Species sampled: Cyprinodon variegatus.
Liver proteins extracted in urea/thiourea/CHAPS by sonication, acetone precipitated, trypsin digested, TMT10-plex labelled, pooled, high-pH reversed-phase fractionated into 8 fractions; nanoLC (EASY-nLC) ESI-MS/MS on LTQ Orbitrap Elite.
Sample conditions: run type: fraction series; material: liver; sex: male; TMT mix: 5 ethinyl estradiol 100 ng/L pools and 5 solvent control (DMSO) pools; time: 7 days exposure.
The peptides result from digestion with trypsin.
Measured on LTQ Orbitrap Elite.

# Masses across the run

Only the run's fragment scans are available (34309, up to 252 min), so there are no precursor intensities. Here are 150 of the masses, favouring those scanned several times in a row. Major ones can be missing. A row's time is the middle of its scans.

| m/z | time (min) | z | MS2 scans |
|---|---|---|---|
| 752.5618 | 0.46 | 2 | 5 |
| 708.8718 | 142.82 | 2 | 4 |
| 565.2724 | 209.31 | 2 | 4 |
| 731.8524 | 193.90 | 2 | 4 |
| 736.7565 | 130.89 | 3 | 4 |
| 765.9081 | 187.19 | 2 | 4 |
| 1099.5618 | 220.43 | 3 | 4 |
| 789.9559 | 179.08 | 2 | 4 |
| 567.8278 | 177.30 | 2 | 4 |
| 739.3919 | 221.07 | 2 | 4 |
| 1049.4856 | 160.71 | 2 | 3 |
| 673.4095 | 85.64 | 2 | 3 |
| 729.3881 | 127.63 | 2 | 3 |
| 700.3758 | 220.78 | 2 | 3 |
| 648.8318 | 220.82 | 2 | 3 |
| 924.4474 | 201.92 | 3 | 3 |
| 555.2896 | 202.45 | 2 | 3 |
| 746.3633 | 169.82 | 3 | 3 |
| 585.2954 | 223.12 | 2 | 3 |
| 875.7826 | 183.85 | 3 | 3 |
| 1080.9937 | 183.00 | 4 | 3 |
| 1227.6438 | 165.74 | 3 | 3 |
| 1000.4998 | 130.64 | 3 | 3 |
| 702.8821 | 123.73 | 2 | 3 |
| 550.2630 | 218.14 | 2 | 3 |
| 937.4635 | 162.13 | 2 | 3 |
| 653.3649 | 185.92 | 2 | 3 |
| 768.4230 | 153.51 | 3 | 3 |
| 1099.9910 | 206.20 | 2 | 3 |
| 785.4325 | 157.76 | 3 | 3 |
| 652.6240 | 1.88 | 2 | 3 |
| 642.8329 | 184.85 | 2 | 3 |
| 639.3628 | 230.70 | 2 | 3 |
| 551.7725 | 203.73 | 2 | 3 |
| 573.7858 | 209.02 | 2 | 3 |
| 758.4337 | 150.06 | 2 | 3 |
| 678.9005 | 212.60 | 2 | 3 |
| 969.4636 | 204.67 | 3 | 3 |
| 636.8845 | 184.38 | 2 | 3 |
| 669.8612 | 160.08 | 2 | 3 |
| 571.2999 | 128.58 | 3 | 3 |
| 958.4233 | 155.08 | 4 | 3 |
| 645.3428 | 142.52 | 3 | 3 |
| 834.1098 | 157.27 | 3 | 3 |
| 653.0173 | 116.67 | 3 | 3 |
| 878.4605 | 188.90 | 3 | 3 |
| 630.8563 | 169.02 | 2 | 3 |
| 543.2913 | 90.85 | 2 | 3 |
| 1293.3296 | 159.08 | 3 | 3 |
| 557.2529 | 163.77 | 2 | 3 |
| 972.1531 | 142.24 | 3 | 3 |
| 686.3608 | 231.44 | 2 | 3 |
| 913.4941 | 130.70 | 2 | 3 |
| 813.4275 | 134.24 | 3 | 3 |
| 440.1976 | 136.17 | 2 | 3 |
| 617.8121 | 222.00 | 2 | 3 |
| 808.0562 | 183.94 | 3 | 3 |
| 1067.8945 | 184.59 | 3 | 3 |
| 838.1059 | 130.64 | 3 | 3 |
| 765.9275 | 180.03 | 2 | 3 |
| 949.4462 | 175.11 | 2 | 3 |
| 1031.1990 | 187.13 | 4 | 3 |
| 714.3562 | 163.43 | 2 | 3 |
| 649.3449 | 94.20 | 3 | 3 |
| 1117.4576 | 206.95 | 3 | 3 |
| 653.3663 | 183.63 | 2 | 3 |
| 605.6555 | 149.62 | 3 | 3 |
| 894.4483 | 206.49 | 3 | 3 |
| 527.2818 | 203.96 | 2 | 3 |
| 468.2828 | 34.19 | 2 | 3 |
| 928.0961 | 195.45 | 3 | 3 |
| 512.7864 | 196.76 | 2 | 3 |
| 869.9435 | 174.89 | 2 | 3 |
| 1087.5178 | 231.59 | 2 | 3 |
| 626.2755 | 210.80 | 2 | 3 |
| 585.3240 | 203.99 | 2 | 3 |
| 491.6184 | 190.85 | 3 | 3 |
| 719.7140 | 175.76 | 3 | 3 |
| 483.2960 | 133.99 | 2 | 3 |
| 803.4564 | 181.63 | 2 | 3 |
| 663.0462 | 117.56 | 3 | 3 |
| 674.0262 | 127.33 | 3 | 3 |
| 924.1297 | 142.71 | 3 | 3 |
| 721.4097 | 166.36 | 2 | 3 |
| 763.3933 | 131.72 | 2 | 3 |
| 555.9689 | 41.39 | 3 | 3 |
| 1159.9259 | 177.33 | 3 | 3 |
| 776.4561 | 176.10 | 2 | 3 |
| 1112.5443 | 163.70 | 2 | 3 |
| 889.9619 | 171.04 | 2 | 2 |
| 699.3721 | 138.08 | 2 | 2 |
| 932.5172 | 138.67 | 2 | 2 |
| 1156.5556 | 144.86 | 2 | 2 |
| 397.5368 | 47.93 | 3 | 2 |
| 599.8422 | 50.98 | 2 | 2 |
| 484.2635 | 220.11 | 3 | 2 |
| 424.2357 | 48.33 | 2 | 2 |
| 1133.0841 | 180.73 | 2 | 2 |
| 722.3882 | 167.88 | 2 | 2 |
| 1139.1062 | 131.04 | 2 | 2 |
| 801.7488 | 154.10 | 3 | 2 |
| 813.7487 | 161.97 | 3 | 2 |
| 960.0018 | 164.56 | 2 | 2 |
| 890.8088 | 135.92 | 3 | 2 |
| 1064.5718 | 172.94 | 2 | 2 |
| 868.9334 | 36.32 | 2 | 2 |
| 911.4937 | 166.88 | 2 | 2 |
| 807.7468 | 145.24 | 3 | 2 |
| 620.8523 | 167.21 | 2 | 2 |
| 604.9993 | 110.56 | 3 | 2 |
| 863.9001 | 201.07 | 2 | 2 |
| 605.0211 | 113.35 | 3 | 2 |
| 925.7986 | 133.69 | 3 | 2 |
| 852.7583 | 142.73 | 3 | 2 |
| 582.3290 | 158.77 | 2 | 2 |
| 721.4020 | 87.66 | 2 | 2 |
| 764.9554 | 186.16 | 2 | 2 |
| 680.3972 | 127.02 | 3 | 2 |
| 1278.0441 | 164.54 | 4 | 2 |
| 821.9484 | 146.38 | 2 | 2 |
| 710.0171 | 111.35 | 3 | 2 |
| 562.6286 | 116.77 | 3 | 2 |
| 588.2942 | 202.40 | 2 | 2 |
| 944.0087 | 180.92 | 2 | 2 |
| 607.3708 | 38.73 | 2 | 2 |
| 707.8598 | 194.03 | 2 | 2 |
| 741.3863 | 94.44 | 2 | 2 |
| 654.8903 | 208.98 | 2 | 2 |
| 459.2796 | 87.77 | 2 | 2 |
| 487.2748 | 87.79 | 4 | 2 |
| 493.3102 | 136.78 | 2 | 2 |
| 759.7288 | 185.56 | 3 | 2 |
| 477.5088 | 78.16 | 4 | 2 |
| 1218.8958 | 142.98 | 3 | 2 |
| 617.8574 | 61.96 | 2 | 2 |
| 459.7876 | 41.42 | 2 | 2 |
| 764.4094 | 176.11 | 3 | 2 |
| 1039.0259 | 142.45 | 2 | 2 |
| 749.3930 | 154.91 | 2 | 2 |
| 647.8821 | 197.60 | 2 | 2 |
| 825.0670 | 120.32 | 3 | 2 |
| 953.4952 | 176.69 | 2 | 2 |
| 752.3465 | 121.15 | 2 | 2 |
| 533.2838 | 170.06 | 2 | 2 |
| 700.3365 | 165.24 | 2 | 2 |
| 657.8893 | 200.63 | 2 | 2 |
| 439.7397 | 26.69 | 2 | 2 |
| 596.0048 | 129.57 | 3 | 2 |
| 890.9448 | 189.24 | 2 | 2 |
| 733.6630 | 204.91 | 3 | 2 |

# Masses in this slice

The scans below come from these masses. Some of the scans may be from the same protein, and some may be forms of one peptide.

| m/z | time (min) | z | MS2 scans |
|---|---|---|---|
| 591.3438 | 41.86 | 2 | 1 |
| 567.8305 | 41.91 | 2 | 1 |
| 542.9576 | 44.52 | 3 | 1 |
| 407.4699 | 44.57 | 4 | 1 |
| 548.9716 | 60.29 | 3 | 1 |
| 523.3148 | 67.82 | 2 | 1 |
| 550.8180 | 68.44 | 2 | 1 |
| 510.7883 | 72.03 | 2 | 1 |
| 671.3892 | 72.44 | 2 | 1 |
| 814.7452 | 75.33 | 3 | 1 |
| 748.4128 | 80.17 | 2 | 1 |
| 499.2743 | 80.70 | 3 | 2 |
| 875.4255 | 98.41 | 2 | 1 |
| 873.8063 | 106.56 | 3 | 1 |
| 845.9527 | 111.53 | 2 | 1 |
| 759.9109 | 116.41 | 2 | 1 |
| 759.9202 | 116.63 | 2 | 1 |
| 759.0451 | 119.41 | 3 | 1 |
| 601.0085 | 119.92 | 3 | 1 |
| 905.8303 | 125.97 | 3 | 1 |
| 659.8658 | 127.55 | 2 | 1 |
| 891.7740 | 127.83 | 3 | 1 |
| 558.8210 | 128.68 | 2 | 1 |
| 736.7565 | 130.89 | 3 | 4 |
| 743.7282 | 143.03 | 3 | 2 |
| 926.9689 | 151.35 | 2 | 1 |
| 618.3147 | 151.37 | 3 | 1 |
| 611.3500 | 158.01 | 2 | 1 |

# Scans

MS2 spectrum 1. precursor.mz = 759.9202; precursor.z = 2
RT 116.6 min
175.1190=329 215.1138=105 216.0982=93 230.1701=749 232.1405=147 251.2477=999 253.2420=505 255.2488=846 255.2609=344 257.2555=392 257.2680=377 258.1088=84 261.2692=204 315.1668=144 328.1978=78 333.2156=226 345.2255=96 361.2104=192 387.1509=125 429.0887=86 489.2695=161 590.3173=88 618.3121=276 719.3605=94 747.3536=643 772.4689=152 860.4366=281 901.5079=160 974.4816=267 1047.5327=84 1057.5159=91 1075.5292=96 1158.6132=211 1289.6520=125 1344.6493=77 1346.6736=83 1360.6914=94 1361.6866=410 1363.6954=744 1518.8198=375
Fragment assignments:
cleaved tag 230.17
b4 747.35
prec 1518.82
y1 175.12
b5 860.44
b3 618.31
b6 974.48
a1 333.22
y10 1158.61
b1 361.21
b2 489.27
y8 901.51
y7 772.47
y2 232.14
NTV internal 315.17
QEE internal 387.15
y2-NH3 215.11
b7 1075.53
y3 345.23
a4 719.36
b7-H2O 1057.52
a3 590.32
a7 1047.53
y3-NH3 328.20
Proposed peptide: (+229.16)-MQEEINTVIGR
P(correct): 90%
Source protein: Cytochrome P450 2G1-like (A0A3Q2FQG3)

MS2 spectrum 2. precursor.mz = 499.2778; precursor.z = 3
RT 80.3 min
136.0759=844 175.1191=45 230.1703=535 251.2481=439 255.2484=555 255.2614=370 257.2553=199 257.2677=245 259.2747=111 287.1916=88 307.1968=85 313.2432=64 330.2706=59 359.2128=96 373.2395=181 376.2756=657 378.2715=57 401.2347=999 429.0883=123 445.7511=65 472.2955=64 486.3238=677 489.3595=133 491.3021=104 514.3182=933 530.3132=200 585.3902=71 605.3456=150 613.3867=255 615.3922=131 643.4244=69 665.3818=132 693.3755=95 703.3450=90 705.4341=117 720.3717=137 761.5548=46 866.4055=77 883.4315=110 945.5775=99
Fragment assignments:
b2 401.23
b3 514.32
immonium Y 136.08
a3 486.32
y1 376.28
cleaved tag 230.17
b4 613.39
a2 373.24
y3 605.35
y4 720.37
y5 883.43
y2 491.30
y4-NH3 703.35
b1 287.19
y5-NH3 866.41
a4 585.39
Proposed peptide: (+229.16)-GNIVYDNDK(+229.16)
P(correct): 99%
Source protein: Probable imidazolonepropionase (A0A3Q2FY18)

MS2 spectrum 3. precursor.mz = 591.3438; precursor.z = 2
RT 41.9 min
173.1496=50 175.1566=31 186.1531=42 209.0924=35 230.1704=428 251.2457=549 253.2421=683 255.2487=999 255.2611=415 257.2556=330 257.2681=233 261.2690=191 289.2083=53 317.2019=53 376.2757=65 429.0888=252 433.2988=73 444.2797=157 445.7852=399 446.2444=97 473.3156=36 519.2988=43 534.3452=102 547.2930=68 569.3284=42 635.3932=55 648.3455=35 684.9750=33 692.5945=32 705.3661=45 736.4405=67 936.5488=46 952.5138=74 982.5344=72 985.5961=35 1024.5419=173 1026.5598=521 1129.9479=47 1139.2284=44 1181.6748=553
Fragment assignments:
prec 1181.67
cleaved tag 230.17
y3 534.35
b2 446.24
b3 547.29
y5 736.44
y1 376.28
y4 635.39
b5 705.37
a3 519.30
b4 648.35
Proposed peptide: (+229.16)-ESTTGTK(+229.16)
P(correct): 50%
Could also be: (+229.16)-SETTGTK(+229.16), probability 10%
The order of two neighbouring residues is in doubt.
Source protein: BTB domain containing 1 (A0A3Q2CVE7), if the peptide is right

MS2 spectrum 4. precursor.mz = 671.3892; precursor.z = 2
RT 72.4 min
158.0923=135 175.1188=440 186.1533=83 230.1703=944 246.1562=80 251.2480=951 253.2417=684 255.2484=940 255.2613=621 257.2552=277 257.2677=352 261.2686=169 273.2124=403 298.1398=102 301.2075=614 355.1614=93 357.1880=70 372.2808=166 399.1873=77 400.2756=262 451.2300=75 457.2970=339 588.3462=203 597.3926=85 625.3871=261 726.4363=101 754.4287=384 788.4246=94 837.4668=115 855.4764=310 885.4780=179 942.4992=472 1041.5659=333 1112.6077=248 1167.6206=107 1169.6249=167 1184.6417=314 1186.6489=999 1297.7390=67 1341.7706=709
Fragment assignments:
cleaved tag 230.17
prec 1341.77
b1 301.21
y9 942.50
y1 175.12
a1 273.21
b6 754.43
b3 457.30
y10 1041.57
b7 855.48
b2 400.28
b5 625.39
y5 588.35
y8 885.48
a2 372.28
y1-NH3 158.09
b7-H2O 837.47
PAE internal 298.14
a6 726.44
y7 788.42
GPAE internal 355.16
a5 597.39
y2 246.16
PAET internal 399.19
y3-NH3 357.19
Proposed peptide: (+229.16)-AVGPAETIQAR
P(correct): 99%
Source protein: Probable imidazolonepropionase (A0A3Q2FY18)

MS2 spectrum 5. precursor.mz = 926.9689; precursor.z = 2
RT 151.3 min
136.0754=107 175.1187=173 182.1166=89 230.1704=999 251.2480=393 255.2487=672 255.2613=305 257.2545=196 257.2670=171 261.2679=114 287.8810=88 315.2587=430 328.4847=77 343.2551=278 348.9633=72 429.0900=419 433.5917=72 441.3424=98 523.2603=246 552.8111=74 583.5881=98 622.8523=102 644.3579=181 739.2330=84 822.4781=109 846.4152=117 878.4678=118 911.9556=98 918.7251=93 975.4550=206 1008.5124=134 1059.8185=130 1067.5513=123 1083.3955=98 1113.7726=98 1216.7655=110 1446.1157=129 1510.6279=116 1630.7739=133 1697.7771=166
Fragment assignments:
cleaved tag 230.17
a1 315.26
b1 343.26
y4 523.26
b6 975.46
b3 644.36
y1 175.12
y7 878.47
b5 846.42
immonium Y 136.08
Proposed peptide: (+229.16)-IWDSDELLEGYQR
P(correct): 99%
Source protein: Asparagine--tRNA ligase, cytoplasmic (A0A3Q2CLR7)

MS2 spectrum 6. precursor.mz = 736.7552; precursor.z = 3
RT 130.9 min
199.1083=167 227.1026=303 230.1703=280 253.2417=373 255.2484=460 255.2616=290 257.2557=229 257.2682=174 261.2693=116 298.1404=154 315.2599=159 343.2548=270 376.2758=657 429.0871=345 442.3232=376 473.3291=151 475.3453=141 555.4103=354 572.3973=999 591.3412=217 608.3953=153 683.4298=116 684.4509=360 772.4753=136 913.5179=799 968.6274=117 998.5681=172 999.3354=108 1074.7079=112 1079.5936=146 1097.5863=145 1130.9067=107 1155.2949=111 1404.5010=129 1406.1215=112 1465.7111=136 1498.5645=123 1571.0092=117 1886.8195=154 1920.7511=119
Fragment assignments:
y3 572.40
b6 913.52
y1 376.28
b2 442.32
b4 684.45
b3 555.41
PE internal 227.10
cleaved tag 230.17
b1 343.25
y9-NH3++ 591.34
y7 998.57
PE-CO internal 199.11
a1 315.26
PEA internal 298.14
b8-H2O 1079.59
y2 475.35
y5 772.48
y4-H2O 683.43
Proposed peptide: (+229.16)-IVIENDPSLPEAEPVK(+229.16)
P(correct): 99%
Source protein: Asparagine--tRNA ligase, cytoplasmic (A0A3Q2CLR7)

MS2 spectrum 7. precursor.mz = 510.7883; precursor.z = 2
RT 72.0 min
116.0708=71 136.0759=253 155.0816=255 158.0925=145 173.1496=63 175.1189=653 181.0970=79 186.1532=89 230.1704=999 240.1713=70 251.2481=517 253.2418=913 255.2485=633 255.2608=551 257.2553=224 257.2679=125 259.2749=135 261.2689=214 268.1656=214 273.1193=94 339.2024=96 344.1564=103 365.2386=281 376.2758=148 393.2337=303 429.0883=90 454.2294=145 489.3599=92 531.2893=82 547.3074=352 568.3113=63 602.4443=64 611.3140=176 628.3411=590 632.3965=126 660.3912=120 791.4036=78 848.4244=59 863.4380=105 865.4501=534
Fragment assignments:
cleaved tag 230.17
y1 175.12
y6 628.34
b3 547.31
b1 393.23
a1 365.24
immonium Y 136.08
PGI internal 268.17
y6-NH3 611.31
y1-NH3 158.09
PGIAD internal 454.23
a4 632.40
b4 660.39
y3-NH3 344.16
PGIA internal 339.20
y2-NH3 273.12
y5 531.29
Proposed peptide: (+229.16)-YPGIADR
P(correct): 99%
Source protein: Actin gamma 1 (ACTG1, A0A3Q2CCN4)

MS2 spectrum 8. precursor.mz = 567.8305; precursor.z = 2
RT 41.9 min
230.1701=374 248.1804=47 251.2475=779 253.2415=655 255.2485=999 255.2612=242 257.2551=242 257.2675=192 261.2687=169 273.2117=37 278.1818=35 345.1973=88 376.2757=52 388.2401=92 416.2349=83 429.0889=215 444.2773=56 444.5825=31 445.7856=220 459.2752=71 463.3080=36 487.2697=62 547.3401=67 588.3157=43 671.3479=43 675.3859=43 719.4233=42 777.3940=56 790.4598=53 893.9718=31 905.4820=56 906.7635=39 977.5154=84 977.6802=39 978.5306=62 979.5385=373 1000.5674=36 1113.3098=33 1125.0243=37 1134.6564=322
Fragment assignments:
cleaved tag 230.17
prec 1134.66
a2 388.24
b1 345.20
b2 416.23
a3 459.28
y3 547.34
b3 487.27
y6 790.46
y1 376.28
b4 588.32
y5 719.42
Proposed peptide: (+229.16)-DAATNGK(+229.16)
P(correct): 50%
Source protein: Prothymosin alpha b (A0A3Q2EBY2), if the peptide is right

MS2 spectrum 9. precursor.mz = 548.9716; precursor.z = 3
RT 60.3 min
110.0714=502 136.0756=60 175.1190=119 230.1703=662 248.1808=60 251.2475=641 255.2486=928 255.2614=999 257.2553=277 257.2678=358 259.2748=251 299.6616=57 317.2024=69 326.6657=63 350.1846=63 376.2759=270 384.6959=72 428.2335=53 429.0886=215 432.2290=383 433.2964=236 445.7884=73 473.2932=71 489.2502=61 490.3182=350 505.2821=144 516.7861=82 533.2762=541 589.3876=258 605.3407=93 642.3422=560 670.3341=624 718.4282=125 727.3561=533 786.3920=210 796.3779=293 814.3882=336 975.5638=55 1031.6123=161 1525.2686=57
Fragment assignments:
cleaved tag 230.17
b4 670.33
a4 642.34
b3 533.28
b5 727.36
immonium H 110.07
b2 432.23
y2 490.32
b6 814.39
b6-H2O 796.38
y1 376.28
y3 589.39
a6 786.39
a3 505.28
y4 718.43
y2-NH3 473.29
b1 317.20
b4-H2O++ 326.67
y7 975.56
Proposed peptide: (+229.16)-SDTHGSLEVNK(+229.16)
P(correct): 99%
Source protein: Probable imidazolonepropionase (A0A3Q2FY18)

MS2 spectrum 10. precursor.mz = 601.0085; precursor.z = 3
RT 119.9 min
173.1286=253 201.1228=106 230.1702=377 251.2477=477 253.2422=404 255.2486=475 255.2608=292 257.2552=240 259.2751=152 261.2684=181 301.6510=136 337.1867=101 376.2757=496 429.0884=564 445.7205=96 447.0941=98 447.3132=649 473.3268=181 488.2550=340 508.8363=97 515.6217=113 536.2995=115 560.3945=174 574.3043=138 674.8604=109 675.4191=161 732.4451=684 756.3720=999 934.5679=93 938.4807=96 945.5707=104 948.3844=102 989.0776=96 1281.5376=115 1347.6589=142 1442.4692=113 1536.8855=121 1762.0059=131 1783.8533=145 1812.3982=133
Fragment assignments:
b5 756.37
y5 732.45
y2 447.31
y1 376.28
cleaved tag 230.17
b2 488.26
y3 560.39
y4 675.42
a3 574.30
b7-H2O 938.48
Proposed peptide: (+229.16)-EENPGISIGDIAK(+229.16)
P(correct): 99%
Source protein: High mobility group protein B2 (A0A3Q2DWK4)

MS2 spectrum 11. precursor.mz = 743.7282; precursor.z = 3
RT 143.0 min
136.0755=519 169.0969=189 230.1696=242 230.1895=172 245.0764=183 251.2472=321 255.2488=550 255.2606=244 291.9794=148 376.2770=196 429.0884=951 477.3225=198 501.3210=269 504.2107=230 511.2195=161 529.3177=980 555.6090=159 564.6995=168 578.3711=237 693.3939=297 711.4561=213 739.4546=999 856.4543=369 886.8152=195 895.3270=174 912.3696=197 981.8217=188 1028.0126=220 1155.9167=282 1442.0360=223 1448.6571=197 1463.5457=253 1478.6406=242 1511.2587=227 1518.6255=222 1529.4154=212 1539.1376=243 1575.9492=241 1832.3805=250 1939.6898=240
Fragment assignments:
b5 739.45
b3 529.32
immonium Y 136.08
y5 856.45
y4 693.39
a3 501.32
cleaved tag 230.17
y3 578.37
a5 711.46
y2 477.32
y1 376.28
Proposed peptide: (+229.16)-EGLPLIDENYYDTTK(+229.16)
P(correct): 99%
Source protein: NADH dehydrogenase [ubiquinone] 1 beta subcomplex subunit 11, mitochondrial (A0A3Q2CYK1)

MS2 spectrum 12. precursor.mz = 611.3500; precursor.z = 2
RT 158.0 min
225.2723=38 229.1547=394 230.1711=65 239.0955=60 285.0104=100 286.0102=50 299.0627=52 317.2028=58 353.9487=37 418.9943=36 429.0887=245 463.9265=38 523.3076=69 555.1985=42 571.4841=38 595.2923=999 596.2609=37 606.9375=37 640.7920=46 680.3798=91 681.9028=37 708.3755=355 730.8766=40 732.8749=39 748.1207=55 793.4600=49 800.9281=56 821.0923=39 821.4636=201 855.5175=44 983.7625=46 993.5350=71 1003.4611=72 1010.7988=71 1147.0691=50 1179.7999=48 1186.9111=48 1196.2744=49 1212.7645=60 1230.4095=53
Fragment assignments:
b3 595.29
y2 229.15
b4 708.38
b5 821.46
a4 680.38
b7 993.54
cleaved tag 230.17
b1 317.20
a5 793.46
Proposed peptide: (+229.16)-SYDIIATPL
P(correct): 98%
Source protein: Cytochrome P450 2G1-like (A0A3Q2FQG3)

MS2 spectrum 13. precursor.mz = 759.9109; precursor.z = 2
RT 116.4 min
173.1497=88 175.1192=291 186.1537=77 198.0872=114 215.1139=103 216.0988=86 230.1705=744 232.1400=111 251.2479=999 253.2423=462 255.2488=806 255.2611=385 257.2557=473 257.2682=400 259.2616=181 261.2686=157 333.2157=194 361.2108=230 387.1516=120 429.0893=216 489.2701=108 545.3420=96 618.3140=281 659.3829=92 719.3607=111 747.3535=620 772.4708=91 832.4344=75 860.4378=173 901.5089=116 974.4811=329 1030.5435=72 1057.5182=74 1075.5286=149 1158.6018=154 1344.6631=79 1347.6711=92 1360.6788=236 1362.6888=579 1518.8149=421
Same precursor as scan 1 and at about the same time. Recurring here: that scan's b5, b6, b7, y1, y2, y7, y8 and y10.
Fragment assignments:
cleaved tag 230.17
b4 747.35
prec 1518.81
b6 974.48
y1 175.12
b3 618.31
b1 361.21
a1 333.22
b5 860.44
y10 1158.60
b7 1075.53
QEE internal 387.15
y8 901.51
y2 232.14
a4 719.36
b2 489.27
y2-NH3 215.11
y5 545.34
y6 659.38
y7 772.47
b7-H2O 1057.52
y9 1030.54
Proposed peptide: (+229.16)-MQEEINTVIGR
P(correct): 99%
Source protein: Cytochrome P450 2G1-like (A0A3Q2FQG3)

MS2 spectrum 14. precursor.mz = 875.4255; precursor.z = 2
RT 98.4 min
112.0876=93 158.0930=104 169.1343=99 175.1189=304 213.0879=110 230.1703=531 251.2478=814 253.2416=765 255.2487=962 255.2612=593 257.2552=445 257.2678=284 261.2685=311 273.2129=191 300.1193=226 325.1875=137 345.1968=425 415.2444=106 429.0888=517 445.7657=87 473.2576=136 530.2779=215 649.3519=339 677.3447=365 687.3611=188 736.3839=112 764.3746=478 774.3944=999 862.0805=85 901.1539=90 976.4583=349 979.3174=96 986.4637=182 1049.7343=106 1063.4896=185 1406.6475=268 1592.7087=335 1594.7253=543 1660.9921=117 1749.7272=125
Fragment assignments:
y7 774.39
cleaved tag 230.17
b5 764.37
b1 345.20
b4 677.34
b7 976.46
a4 649.35
y1 175.12
SPD internal 300.12
b3 530.28
y6 687.36
b8 1063.49
y9 986.46
PVQ internal 325.19
b2 473.26
a5 736.38
y1-NH3 158.09
immonium R-NH3 112.09
Proposed peptide: (+229.16)-DQGFSPDSPVQMGR
P(correct): 99%
Source protein: OCIA domain-containing protein 1 (OCIAD1, A0A3Q2EFX9)

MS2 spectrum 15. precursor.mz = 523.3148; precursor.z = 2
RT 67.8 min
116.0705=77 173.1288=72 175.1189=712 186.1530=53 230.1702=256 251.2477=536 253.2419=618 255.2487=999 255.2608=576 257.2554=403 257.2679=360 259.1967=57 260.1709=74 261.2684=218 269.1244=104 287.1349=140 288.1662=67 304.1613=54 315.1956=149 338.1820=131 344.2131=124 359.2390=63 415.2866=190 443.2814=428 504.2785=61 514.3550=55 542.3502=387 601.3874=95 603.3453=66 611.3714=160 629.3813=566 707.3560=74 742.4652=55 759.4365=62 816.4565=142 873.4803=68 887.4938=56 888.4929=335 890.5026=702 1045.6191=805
Fragment assignments:
prec 1045.62
y1 175.12
b5 629.38
b3 443.28
b4 542.35
cleaved tag 230.17
a3 415.29
b5-H2O 611.37
y2-NH3 287.13
b2 344.21
a5 601.39
y5 603.35
y7 759.44
y4 504.28
a1 259.20
b6 742.47
a4 514.36
y2 304.16
Proposed peptide: (+229.16)-GGVVSIER
P(correct): 99%
Source protein: Large ribosomal subunit protein eL22 (A0A3Q2EI00)

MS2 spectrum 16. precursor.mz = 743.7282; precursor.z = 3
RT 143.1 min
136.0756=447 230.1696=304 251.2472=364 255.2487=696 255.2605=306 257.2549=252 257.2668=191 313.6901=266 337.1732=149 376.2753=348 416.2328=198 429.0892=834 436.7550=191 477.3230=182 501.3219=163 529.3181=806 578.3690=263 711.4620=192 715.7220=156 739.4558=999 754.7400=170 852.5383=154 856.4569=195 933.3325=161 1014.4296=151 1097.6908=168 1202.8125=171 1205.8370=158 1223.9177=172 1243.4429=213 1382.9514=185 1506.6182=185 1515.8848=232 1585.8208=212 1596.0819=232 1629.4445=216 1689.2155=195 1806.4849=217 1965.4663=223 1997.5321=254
The same precursor as scan 11 and at about the same time. The peaks in common include that scan's b3, b5, y1, y2, y3 and y5.
Fragment assignments:
b5 739.46
b3 529.32
immonium Y 136.08
y1 376.28
cleaved tag 230.17
y3 578.37
b2 416.23
y5 856.46
a5 711.46
y2 477.32
a3 501.32
b6 852.54
Proposed peptide: (+229.16)-EGLPLIDENYYDTTK(+229.16)
P(correct): 99%
Source protein: NADH dehydrogenase [ubiquinone] 1 beta subcomplex subunit 11, mitochondrial (A0A3Q2CYK1)

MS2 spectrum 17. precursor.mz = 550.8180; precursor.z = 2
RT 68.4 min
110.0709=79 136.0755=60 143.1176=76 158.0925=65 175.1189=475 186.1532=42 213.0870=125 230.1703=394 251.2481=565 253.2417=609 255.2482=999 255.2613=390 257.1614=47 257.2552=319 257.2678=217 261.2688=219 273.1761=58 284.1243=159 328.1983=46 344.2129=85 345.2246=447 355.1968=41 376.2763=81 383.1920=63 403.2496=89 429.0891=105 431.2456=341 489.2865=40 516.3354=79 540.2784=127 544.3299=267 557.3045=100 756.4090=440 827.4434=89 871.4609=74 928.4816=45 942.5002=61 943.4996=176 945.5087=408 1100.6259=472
Fragment assignments:
y1 175.12
prec 1100.63
y3 345.22
b5 756.41
cleaved tag 230.17
b2 431.25
b3 544.33
PDA internal 284.12
y5-NH3 540.28
y5 557.30
a2 403.25
b6 827.44
b1 344.21
a3 516.34
y1-NH3 158.09
PDAV internal 383.19
y2-NH3 257.16
y3-NH3 328.20
Proposed peptide: (+229.16)-NSLPDAVR
P(correct): 99%
Source protein: Eukaryotic translation initiation factor 6 (EIF6, A0A3Q2D2B4)

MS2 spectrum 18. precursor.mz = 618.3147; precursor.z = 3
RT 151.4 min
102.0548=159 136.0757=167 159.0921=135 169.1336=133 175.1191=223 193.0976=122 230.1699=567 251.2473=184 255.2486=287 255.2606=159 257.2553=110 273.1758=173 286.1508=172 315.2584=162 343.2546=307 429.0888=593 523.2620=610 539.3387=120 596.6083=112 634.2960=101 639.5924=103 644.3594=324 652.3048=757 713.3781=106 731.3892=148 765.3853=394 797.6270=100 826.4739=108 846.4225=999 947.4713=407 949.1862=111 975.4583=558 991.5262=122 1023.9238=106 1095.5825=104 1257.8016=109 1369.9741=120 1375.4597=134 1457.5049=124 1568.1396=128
The same neutral mass as scan 5, at another charge and at about the same time. The peaks in common include that scan's b1, b3, b5, b6, y1 and y4.
Fragment assignments:
b5 846.42
y5 652.30
y4 523.26
cleaved tag 230.17
b6 975.46
a6 947.47
y6 765.39
b3 644.36
b1 343.25
y1 175.12
y2-NH3 286.15
immonium Y 136.08
a1 315.26
immonium E 102.05
b4 731.39
immonium W 159.09
b4-H2O 713.38
y5-H2O 634.30
Proposed peptide: (+229.16)-IWDSDELLEGYQR
P(correct): 99%
Source protein: Asparagine--tRNA ligase, cytoplasmic (A0A3Q2CLR7)

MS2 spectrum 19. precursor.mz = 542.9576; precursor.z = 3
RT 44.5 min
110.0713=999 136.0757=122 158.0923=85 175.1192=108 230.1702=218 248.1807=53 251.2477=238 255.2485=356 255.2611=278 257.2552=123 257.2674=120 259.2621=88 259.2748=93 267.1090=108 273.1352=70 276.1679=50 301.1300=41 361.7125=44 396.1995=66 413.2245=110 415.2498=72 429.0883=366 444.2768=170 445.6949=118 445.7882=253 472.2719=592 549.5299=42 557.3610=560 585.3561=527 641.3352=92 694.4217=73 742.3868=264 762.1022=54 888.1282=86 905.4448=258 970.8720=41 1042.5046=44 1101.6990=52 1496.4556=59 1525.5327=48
Fragment assignments:
immonium H 110.07
b4 472.27
a5 557.36
b5 585.36
y6 742.39
y7 905.44
cleaved tag 230.17
a4 444.28
immonium Y 136.08
y3 413.22
y1 175.12
EH internal 267.11
y5 641.34
y1-NH3 158.09
b3 415.25
HY-CO internal 273.14
y3-NH3 396.20
y2 276.17
b6++ 361.71
y8 1042.50
HY internal 301.13
Proposed peptide: (+229.16)-AGGGIHYTVEHTR
P(correct): 99%
Source protein: Probable imidazolonepropionase (A0A3Q2FY18)

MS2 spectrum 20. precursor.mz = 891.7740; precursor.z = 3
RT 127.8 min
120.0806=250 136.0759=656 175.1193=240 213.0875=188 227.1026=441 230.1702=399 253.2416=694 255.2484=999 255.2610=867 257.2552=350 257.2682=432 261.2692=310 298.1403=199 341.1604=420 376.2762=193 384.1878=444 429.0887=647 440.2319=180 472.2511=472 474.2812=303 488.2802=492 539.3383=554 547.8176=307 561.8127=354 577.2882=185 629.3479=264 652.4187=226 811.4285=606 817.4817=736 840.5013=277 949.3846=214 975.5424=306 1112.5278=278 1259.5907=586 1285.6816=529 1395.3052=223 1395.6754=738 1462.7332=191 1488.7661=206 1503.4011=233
Fragment assignments:
b3 817.48
immonium Y 136.08
y7 811.43
y11 1259.59
b7 1285.68
b5++ 488.28
y4 472.25
y3-NH3 384.19
y6-NH3++ 341.16
cleaved tag 230.17
b6++ 561.81
b5 975.54
y10 1112.53
immonium F 120.08
y1 175.12
PEA internal 298.14
Proposed peptide: (+229.16)-K(+229.16)DDGTFYEFGEDIPEAPER
P(correct): 99%
Source protein: Asparagine--tRNA ligase, cytoplasmic (A0A3Q2CLR7)

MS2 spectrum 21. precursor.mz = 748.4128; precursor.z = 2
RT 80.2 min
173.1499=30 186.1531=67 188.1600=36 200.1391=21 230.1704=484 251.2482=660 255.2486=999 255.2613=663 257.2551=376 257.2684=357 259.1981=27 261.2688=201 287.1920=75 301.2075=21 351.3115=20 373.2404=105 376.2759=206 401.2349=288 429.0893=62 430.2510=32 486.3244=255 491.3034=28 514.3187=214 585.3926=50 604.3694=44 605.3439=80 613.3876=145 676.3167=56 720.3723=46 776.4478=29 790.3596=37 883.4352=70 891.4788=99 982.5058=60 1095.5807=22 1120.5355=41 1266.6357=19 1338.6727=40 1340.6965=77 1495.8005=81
The same neutral mass as scan 2, at another charge and at about the same time. The peaks in common include that scan's b2, b3, b4, y1, y2, y3, y4 and y5.
Fragment assignments:
cleaved tag 230.17
b2 401.23
a3 486.32
b3 514.32
y1 376.28
b4 613.39
a2 373.24
b6 891.48
y3 605.34
b1 287.19
y5 883.44
y6 982.51
a4 585.39
y4 720.37
b5 776.45
y2 491.30
a1 259.20
y7 1095.58
Proposed peptide: (+229.16)-GNIVYDNDK(+229.16)
P(correct): 99%
Source protein: Probable imidazolonepropionase (A0A3Q2FY18)

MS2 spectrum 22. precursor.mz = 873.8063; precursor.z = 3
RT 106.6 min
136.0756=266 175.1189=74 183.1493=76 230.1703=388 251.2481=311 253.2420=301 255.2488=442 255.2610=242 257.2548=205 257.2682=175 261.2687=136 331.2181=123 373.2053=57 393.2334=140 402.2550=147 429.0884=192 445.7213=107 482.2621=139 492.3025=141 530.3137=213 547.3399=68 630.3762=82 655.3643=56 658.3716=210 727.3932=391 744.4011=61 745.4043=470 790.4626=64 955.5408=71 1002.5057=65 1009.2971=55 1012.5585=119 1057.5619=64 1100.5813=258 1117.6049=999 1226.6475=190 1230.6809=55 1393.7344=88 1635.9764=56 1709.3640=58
Fragment assignments:
y7 1117.60
b5 745.40
b5-H2O 727.39
cleaved tag 230.17
immonium Y 136.08
y7-NH3 1100.58
b3 530.31
b4 658.37
b10 1226.65
b2 402.26
PLGVD internal 482.26
b1 331.22
b8 1012.56
a4 630.38
y1 175.12
b7 955.54
y4 790.46
y8 1230.68
Proposed peptide: (+229.16)-TAQQSPLGVDYIPTEEEK(+229.16)R
P(correct): 99%
Source protein: OCIA domain-containing protein 1 (OCIAD1, A0A3Q2EFX9)

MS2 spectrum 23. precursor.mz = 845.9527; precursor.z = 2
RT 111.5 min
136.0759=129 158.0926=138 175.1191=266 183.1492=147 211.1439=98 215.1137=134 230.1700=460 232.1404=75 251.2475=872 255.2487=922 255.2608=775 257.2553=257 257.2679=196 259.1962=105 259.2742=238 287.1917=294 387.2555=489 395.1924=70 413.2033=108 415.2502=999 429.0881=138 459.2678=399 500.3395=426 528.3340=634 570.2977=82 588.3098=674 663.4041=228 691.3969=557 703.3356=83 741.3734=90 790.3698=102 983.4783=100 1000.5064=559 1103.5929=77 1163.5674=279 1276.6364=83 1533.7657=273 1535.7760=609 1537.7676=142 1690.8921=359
Fragment assignments:
b2 415.25
y6 588.31
b3 528.33
y10 1000.51
b4 691.40
a2 387.26
cleaved tag 230.17
a3 500.34
y5 459.27
prec 1690.89
b1 287.19
y11 1163.57
y1 175.12
a4 663.40
PL-CO internal 183.15
y1-NH3 158.09
y2-NH3 215.11
immonium Y 136.08
PLSD internal 413.20
a1 259.20
y8 790.37
y10-NH3 983.48
PL internal 211.14
y7 703.34
y6-H2O 570.30
b8 1103.59
y2 232.14
Proposed peptide: (+229.16)-GQIYPLSDEGGLGR
P(correct): 99%
Source protein: Galactocerebrosidase (A0A3Q2CBM6)

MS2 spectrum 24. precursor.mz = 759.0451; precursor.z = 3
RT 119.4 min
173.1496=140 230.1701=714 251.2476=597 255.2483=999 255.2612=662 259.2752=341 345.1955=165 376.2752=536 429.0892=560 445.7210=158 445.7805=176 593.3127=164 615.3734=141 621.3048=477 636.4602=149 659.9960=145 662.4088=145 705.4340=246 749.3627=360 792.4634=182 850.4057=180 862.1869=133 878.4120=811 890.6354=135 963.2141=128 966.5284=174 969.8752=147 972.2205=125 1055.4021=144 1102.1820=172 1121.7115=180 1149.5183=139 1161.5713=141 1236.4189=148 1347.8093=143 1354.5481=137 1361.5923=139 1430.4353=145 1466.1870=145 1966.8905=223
Fragment assignments:
b5 878.41
cleaved tag 230.17
y1 376.28
b3 621.30
b4 749.36
y4 705.43
y5 792.46
y7 966.53
b1 345.20
a3 593.31
b8-H2O 1149.52
Proposed peptide: (+229.16)-DFEQEMGTAASSSSLEK(+229.16)
P(correct): 99%
Source protein: Actin gamma 1 (ACTG1, A0A3Q2CCN4)

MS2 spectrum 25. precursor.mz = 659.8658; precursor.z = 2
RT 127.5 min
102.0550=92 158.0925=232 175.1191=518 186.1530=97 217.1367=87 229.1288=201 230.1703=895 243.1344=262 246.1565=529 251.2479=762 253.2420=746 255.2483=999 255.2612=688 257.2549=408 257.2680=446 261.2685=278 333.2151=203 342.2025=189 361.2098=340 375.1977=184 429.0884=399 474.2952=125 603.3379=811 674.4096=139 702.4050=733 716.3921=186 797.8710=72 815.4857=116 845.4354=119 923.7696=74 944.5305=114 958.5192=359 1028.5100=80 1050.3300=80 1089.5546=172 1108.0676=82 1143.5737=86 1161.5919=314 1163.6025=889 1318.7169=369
Fragment assignments:
cleaved tag 230.17
b3 603.34
b4 702.41
y2 246.16
y1 175.12
prec 1318.72
y8 958.52
b1 361.21
y1-NH3 158.09
a1 333.22
y2-NH3 229.13
LEV internal 342.20
y6 716.39
y3 375.20
a4 674.41
b2 474.30
y7 845.44
b5 815.49
b6 944.53
immonium E 102.06
Proposed peptide: (+229.16)-MLEVIEEAR
P(correct): 99%
Source protein: Probable imidazolonepropionase (A0A3Q2FY18)

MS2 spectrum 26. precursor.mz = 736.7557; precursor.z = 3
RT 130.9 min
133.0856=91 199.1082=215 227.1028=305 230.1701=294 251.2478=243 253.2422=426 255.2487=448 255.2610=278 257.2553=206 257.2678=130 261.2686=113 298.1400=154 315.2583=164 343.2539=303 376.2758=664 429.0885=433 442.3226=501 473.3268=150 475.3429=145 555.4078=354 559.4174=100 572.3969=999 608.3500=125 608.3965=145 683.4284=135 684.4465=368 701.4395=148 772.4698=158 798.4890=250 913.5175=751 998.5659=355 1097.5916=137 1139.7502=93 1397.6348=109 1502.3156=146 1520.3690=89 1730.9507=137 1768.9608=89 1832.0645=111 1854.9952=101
The same precursor as scan 6 and at about the same time. Shared peaks include scan 6's b3, b4, b6, y1, y2, y3, y5 and y7.
Fragment assignments:
y3 572.40
b6 913.52
y1 376.28
b2 442.32
b4 684.45
y7 998.57
b3 555.41
PE internal 227.10
b1 343.25
cleaved tag 230.17
b5 798.49
PE-CO internal 199.11
a1 315.26
y5 772.47
PEA internal 298.14
y4 701.44
y2 475.34
b8 1097.59
y4-H2O 683.43
Proposed peptide: (+229.16)-IVIENDPSLPEAEPVK(+229.16)
P(correct): 99%
Source protein: Asparagine--tRNA ligase, cytoplasmic (A0A3Q2CLR7)

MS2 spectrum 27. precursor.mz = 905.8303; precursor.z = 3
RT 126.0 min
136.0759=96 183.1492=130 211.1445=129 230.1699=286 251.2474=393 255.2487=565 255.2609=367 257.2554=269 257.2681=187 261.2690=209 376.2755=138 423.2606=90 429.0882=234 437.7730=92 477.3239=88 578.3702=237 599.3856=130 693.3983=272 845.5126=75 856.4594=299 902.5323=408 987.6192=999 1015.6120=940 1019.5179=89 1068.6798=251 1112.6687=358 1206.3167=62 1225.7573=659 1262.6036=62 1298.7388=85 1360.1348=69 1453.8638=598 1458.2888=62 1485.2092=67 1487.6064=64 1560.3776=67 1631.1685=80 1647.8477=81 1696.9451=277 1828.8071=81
Relative to scan 11, this peptide measures about 486.31 Da heavier. Recurring here: scan 11's y1, y2, y3, y4 and y5. Moved by the same mass: scan 11's b3 to 1015.61 (b5 here), b5 to 1225.76 (b7 here).
Fragment assignments:
a5 987.62
b5 1015.61
b7 1225.76
b9 1453.86
b4 902.53
b6 1112.67
y5 856.46
cleaved tag 230.17
b11 1696.95
y4 693.40
y3 578.37
y1 376.28
LP-CO internal 183.15
LP internal 211.14
immonium Y 136.08
b3++ 423.26
y6 1019.52
y2 477.32
b3 845.51
y8 1262.60
Proposed peptide: (+229.16)-EK(+229.16)EGLPLIDENYYDTTK(+229.16)
P(correct): 99%
Source protein: NADH dehydrogenase [ubiquinone] 1 beta subcomplex subunit 11, mitochondrial (A0A3Q2CYK1)

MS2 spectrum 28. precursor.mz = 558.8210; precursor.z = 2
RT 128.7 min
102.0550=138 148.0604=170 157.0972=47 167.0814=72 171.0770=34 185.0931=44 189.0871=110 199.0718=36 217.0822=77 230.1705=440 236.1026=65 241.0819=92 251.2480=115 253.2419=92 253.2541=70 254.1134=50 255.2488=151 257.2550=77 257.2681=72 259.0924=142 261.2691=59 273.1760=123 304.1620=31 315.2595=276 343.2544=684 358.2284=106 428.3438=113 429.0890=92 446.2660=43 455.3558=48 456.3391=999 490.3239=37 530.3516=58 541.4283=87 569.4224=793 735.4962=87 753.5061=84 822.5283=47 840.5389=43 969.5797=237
Fragment assignments:
b2 456.34
b3 569.42
b1 343.25
cleaved tag 230.17
a1 315.26
b7 969.58
y1 148.06
y2-H2O 259.09
immonium E 102.06
a2 428.34
SE-CO internal 189.09
b5-H2O 735.50
a3 541.43
b5 753.51
SE internal 217.08
PS-H2O internal 167.08
b6-H2O 822.53
PS-CO internal 157.10
PS internal 185.09
b6 840.54
SE-H2O internal 199.07
Proposed peptide: (+229.16)-IILPSSEE
P(correct): 99%
Source protein: NADH dehydrogenase [ubiquinone] 1 beta subcomplex subunit 11, mitochondrial (A0A3Q2CYK1)

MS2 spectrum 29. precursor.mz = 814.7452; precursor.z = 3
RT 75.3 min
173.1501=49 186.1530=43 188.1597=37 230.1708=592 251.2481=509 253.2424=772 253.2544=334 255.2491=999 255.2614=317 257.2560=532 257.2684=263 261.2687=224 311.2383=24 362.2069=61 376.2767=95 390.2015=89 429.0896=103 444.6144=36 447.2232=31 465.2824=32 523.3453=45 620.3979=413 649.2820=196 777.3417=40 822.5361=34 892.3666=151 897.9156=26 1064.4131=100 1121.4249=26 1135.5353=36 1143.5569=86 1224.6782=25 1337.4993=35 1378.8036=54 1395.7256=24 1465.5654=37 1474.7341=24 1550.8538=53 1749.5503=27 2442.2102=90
Fragment assignments:
cleaved tag 230.17
y3 620.40
b4 649.28
b6 892.37
b8 1064.41
y1 376.28
prec 2442.21
b1 390.20
a1 362.21
y8 1378.80
y10 1550.85
y2 523.35
b5 777.34
b12 1465.57
b11 1337.50
b2 447.22
b9 1121.42
Proposed peptide: (+229.16)-C(+57.02)GSDQDGDGSEQK(+229.16)PFK(+229.16)
P(correct): 99%
Source protein: Asparagine--tRNA ligase, cytoplasmic (A0A3Q2CLR7)

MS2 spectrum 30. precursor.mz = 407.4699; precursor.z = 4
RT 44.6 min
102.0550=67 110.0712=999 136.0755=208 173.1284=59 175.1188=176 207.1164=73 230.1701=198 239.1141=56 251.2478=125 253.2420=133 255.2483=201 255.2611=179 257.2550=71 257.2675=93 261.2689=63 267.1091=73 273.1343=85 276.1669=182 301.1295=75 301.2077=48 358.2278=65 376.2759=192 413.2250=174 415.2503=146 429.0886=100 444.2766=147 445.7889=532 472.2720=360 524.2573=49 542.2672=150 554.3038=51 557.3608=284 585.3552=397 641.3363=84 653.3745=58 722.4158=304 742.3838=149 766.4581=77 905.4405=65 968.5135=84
The same neutral mass as scan 19, in a different charge state and at about the same time. Shared peaks include scan 19's b4, b5, y1, y2, y3, y5, y6 and y7.
Fragment assignments:
immonium H 110.07
b5 585.36
b4 472.27
b6 722.42
a5 557.36
immonium Y 136.08
cleaved tag 230.17
y2 276.17
y1 175.12
y3 413.23
y4 542.27
y6 742.38
a4 444.28
b3 415.25
HY-CO internal 273.13
b8-H2O 968.51
y5 641.34
HY internal 301.13
y3++ 207.12
EH internal 267.11
immonium E 102.06
b2 358.23
y7 905.44
HT internal 239.11
y4-H2O 524.26
b1 301.21
Proposed peptide: (+229.16)-AGGGIHYTVEHTR
P(correct): 99%
Source protein: Probable imidazolonepropionase (A0A3Q2FY18)

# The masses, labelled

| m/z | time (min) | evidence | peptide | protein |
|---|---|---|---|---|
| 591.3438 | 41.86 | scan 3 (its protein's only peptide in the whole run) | (+229.16)-ESTTGTK(+229.16) (uncertain) | BTB domain containing 1 (A0A3Q2CVE7), if the peptide is right (rests on one peptide) |
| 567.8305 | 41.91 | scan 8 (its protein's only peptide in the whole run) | (+229.16)-DAATNGK(+229.16) (only a guess) | Prothymosin alpha b (A0A3Q2EBY2), if the peptide is right (rests on one peptide) |
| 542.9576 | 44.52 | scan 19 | (+229.16)-AGGGIHYTVEHTR | Probable imidazolonepropionase (A0A3Q2FY18) |
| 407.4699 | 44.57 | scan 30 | (+229.16)-AGGGIHYTVEHTR | Probable imidazolonepropionase (A0A3Q2FY18) |
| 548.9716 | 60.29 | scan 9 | (+229.16)-SDTHGSLEVNK(+229.16) | Probable imidazolonepropionase (A0A3Q2FY18) |
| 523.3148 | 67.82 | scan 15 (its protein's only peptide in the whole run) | (+229.16)-GGVVSIER | Large ribosomal subunit protein eL22 (A0A3Q2EI00) (rests on one peptide) |
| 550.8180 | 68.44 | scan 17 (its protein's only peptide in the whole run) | (+229.16)-NSLPDAVR | EIF6 (rests on one peptide) |
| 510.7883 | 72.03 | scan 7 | (+229.16)-YPGIADR | ACTG1 |
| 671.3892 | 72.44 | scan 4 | (+229.16)-AVGPAETIQAR | Probable imidazolonepropionase (A0A3Q2FY18) |
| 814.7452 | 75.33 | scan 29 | (+229.16)-C(+57.02)GSDQDGDGSEQK(+229.16)PFK(+229.16) | Asparagine--tRNA ligase, cytoplasmic (A0A3Q2CLR7) |
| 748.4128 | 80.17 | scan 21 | (+229.16)-GNIVYDNDK(+229.16) | Probable imidazolonepropionase (A0A3Q2FY18) |
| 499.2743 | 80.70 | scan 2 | (+229.16)-GNIVYDNDK(+229.16) | Probable imidazolonepropionase (A0A3Q2FY18) |
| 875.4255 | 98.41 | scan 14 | (+229.16)-DQGFSPDSPVQMGR | OCIAD1 |
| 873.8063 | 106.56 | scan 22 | (+229.16)-TAQQSPLGVDYIPTEEEK(+229.16)R | OCIAD1 |
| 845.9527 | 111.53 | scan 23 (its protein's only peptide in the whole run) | (+229.16)-GQIYPLSDEGGLGR | Galactocerebrosidase (A0A3Q2CBM6) (rests on one peptide) |
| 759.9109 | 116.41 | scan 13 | (+229.16)-MQEEINTVIGR | Cytochrome P450 2G1-like (A0A3Q2FQG3) |
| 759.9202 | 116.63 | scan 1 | (+229.16)-MQEEINTVIGR | Cytochrome P450 2G1-like (A0A3Q2FQG3) |
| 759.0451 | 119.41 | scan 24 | (+229.16)-DFEQEMGTAASSSSLEK(+229.16) | ACTG1 |
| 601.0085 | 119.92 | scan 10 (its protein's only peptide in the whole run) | (+229.16)-EENPGISIGDIAK(+229.16) | High mobility group protein B2 (A0A3Q2DWK4) (rests on one peptide) |
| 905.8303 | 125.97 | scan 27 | (+229.16)-EK(+229.16)EGLPLIDENYYDTTK(+229.16) | NADH dehydrogenase [ubiquinone] 1 beta subcomplex subunit 11, mitochondrial (A0A3Q2CYK1) |
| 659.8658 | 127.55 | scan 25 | (+229.16)-MLEVIEEAR | Probable imidazolonepropionase (A0A3Q2FY18) |
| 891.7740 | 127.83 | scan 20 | (+229.16)-K(+229.16)DDGTFYEFGEDIPEAPER | Asparagine--tRNA ligase, cytoplasmic (A0A3Q2CLR7) |
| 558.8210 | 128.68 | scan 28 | (+229.16)-IILPSSEE | NADH dehydrogenase [ubiquinone] 1 beta subcomplex subunit 11, mitochondrial (A0A3Q2CYK1) |
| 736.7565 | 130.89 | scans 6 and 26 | (+229.16)-IVIENDPSLPEAEPVK(+229.16) | Asparagine--tRNA ligase, cytoplasmic (A0A3Q2CLR7) |
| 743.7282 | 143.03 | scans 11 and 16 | (+229.16)-EGLPLIDENYYDTTK(+229.16) | NADH dehydrogenase [ubiquinone] 1 beta subcomplex subunit 11, mitochondrial (A0A3Q2CYK1) |
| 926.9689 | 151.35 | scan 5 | (+229.16)-IWDSDELLEGYQR | Asparagine--tRNA ligase, cytoplasmic (A0A3Q2CLR7) |
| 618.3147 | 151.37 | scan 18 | (+229.16)-IWDSDELLEGYQR | Asparagine--tRNA ligase, cytoplasmic (A0A3Q2CLR7) |
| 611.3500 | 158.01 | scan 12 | (+229.16)-SYDIIATPL | Cytochrome P450 2G1-like (A0A3Q2FQG3) |

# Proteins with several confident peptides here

- Scans 1, 12 and 13: 2 peptides of Cytochrome P450 2G1-like (A0A3Q2FQG3). These scans cover residues 366-376 and 531-539 of its 539 residues.
- Scans 2, 4, 9, 19, 21, 25 and 30: 5 peptides of Probable imidazolonepropionase (A0A3Q2FY18). These scans cover residues 52-62, 115-127, 169-177, 350-360 and 388-396 of its 400 residues.
- Scans 5, 6, 18, 20, 26 and 29: 4 peptides of Asparagine--tRNA ligase, cytoplasmic (A0A3Q2CLR7). These scans cover residues 23-38, 112-127, 418-436 and 490-502 of its 559 residues.
- Scans 7 and 24: 2 peptides of Actin gamma 1 (ACTG1, A0A3Q2CCN4). These scans cover residues 222-238 and 306-312 of its 375 residues.
- Scans 11, 16, 27 and 28: 3 peptides of NADH dehydrogenase [ubiquinone] 1 beta subcomplex subunit 11, mitochondrial (A0A3Q2CYK1). These scans cover residues 119-143 of its 143 residues.
- Scans 14 and 22: 2 peptides of OCIA domain-containing protein 1 (OCIAD1, A0A3Q2EFX9). These scans cover residues 16-34 and 160-173 of its 247 residues.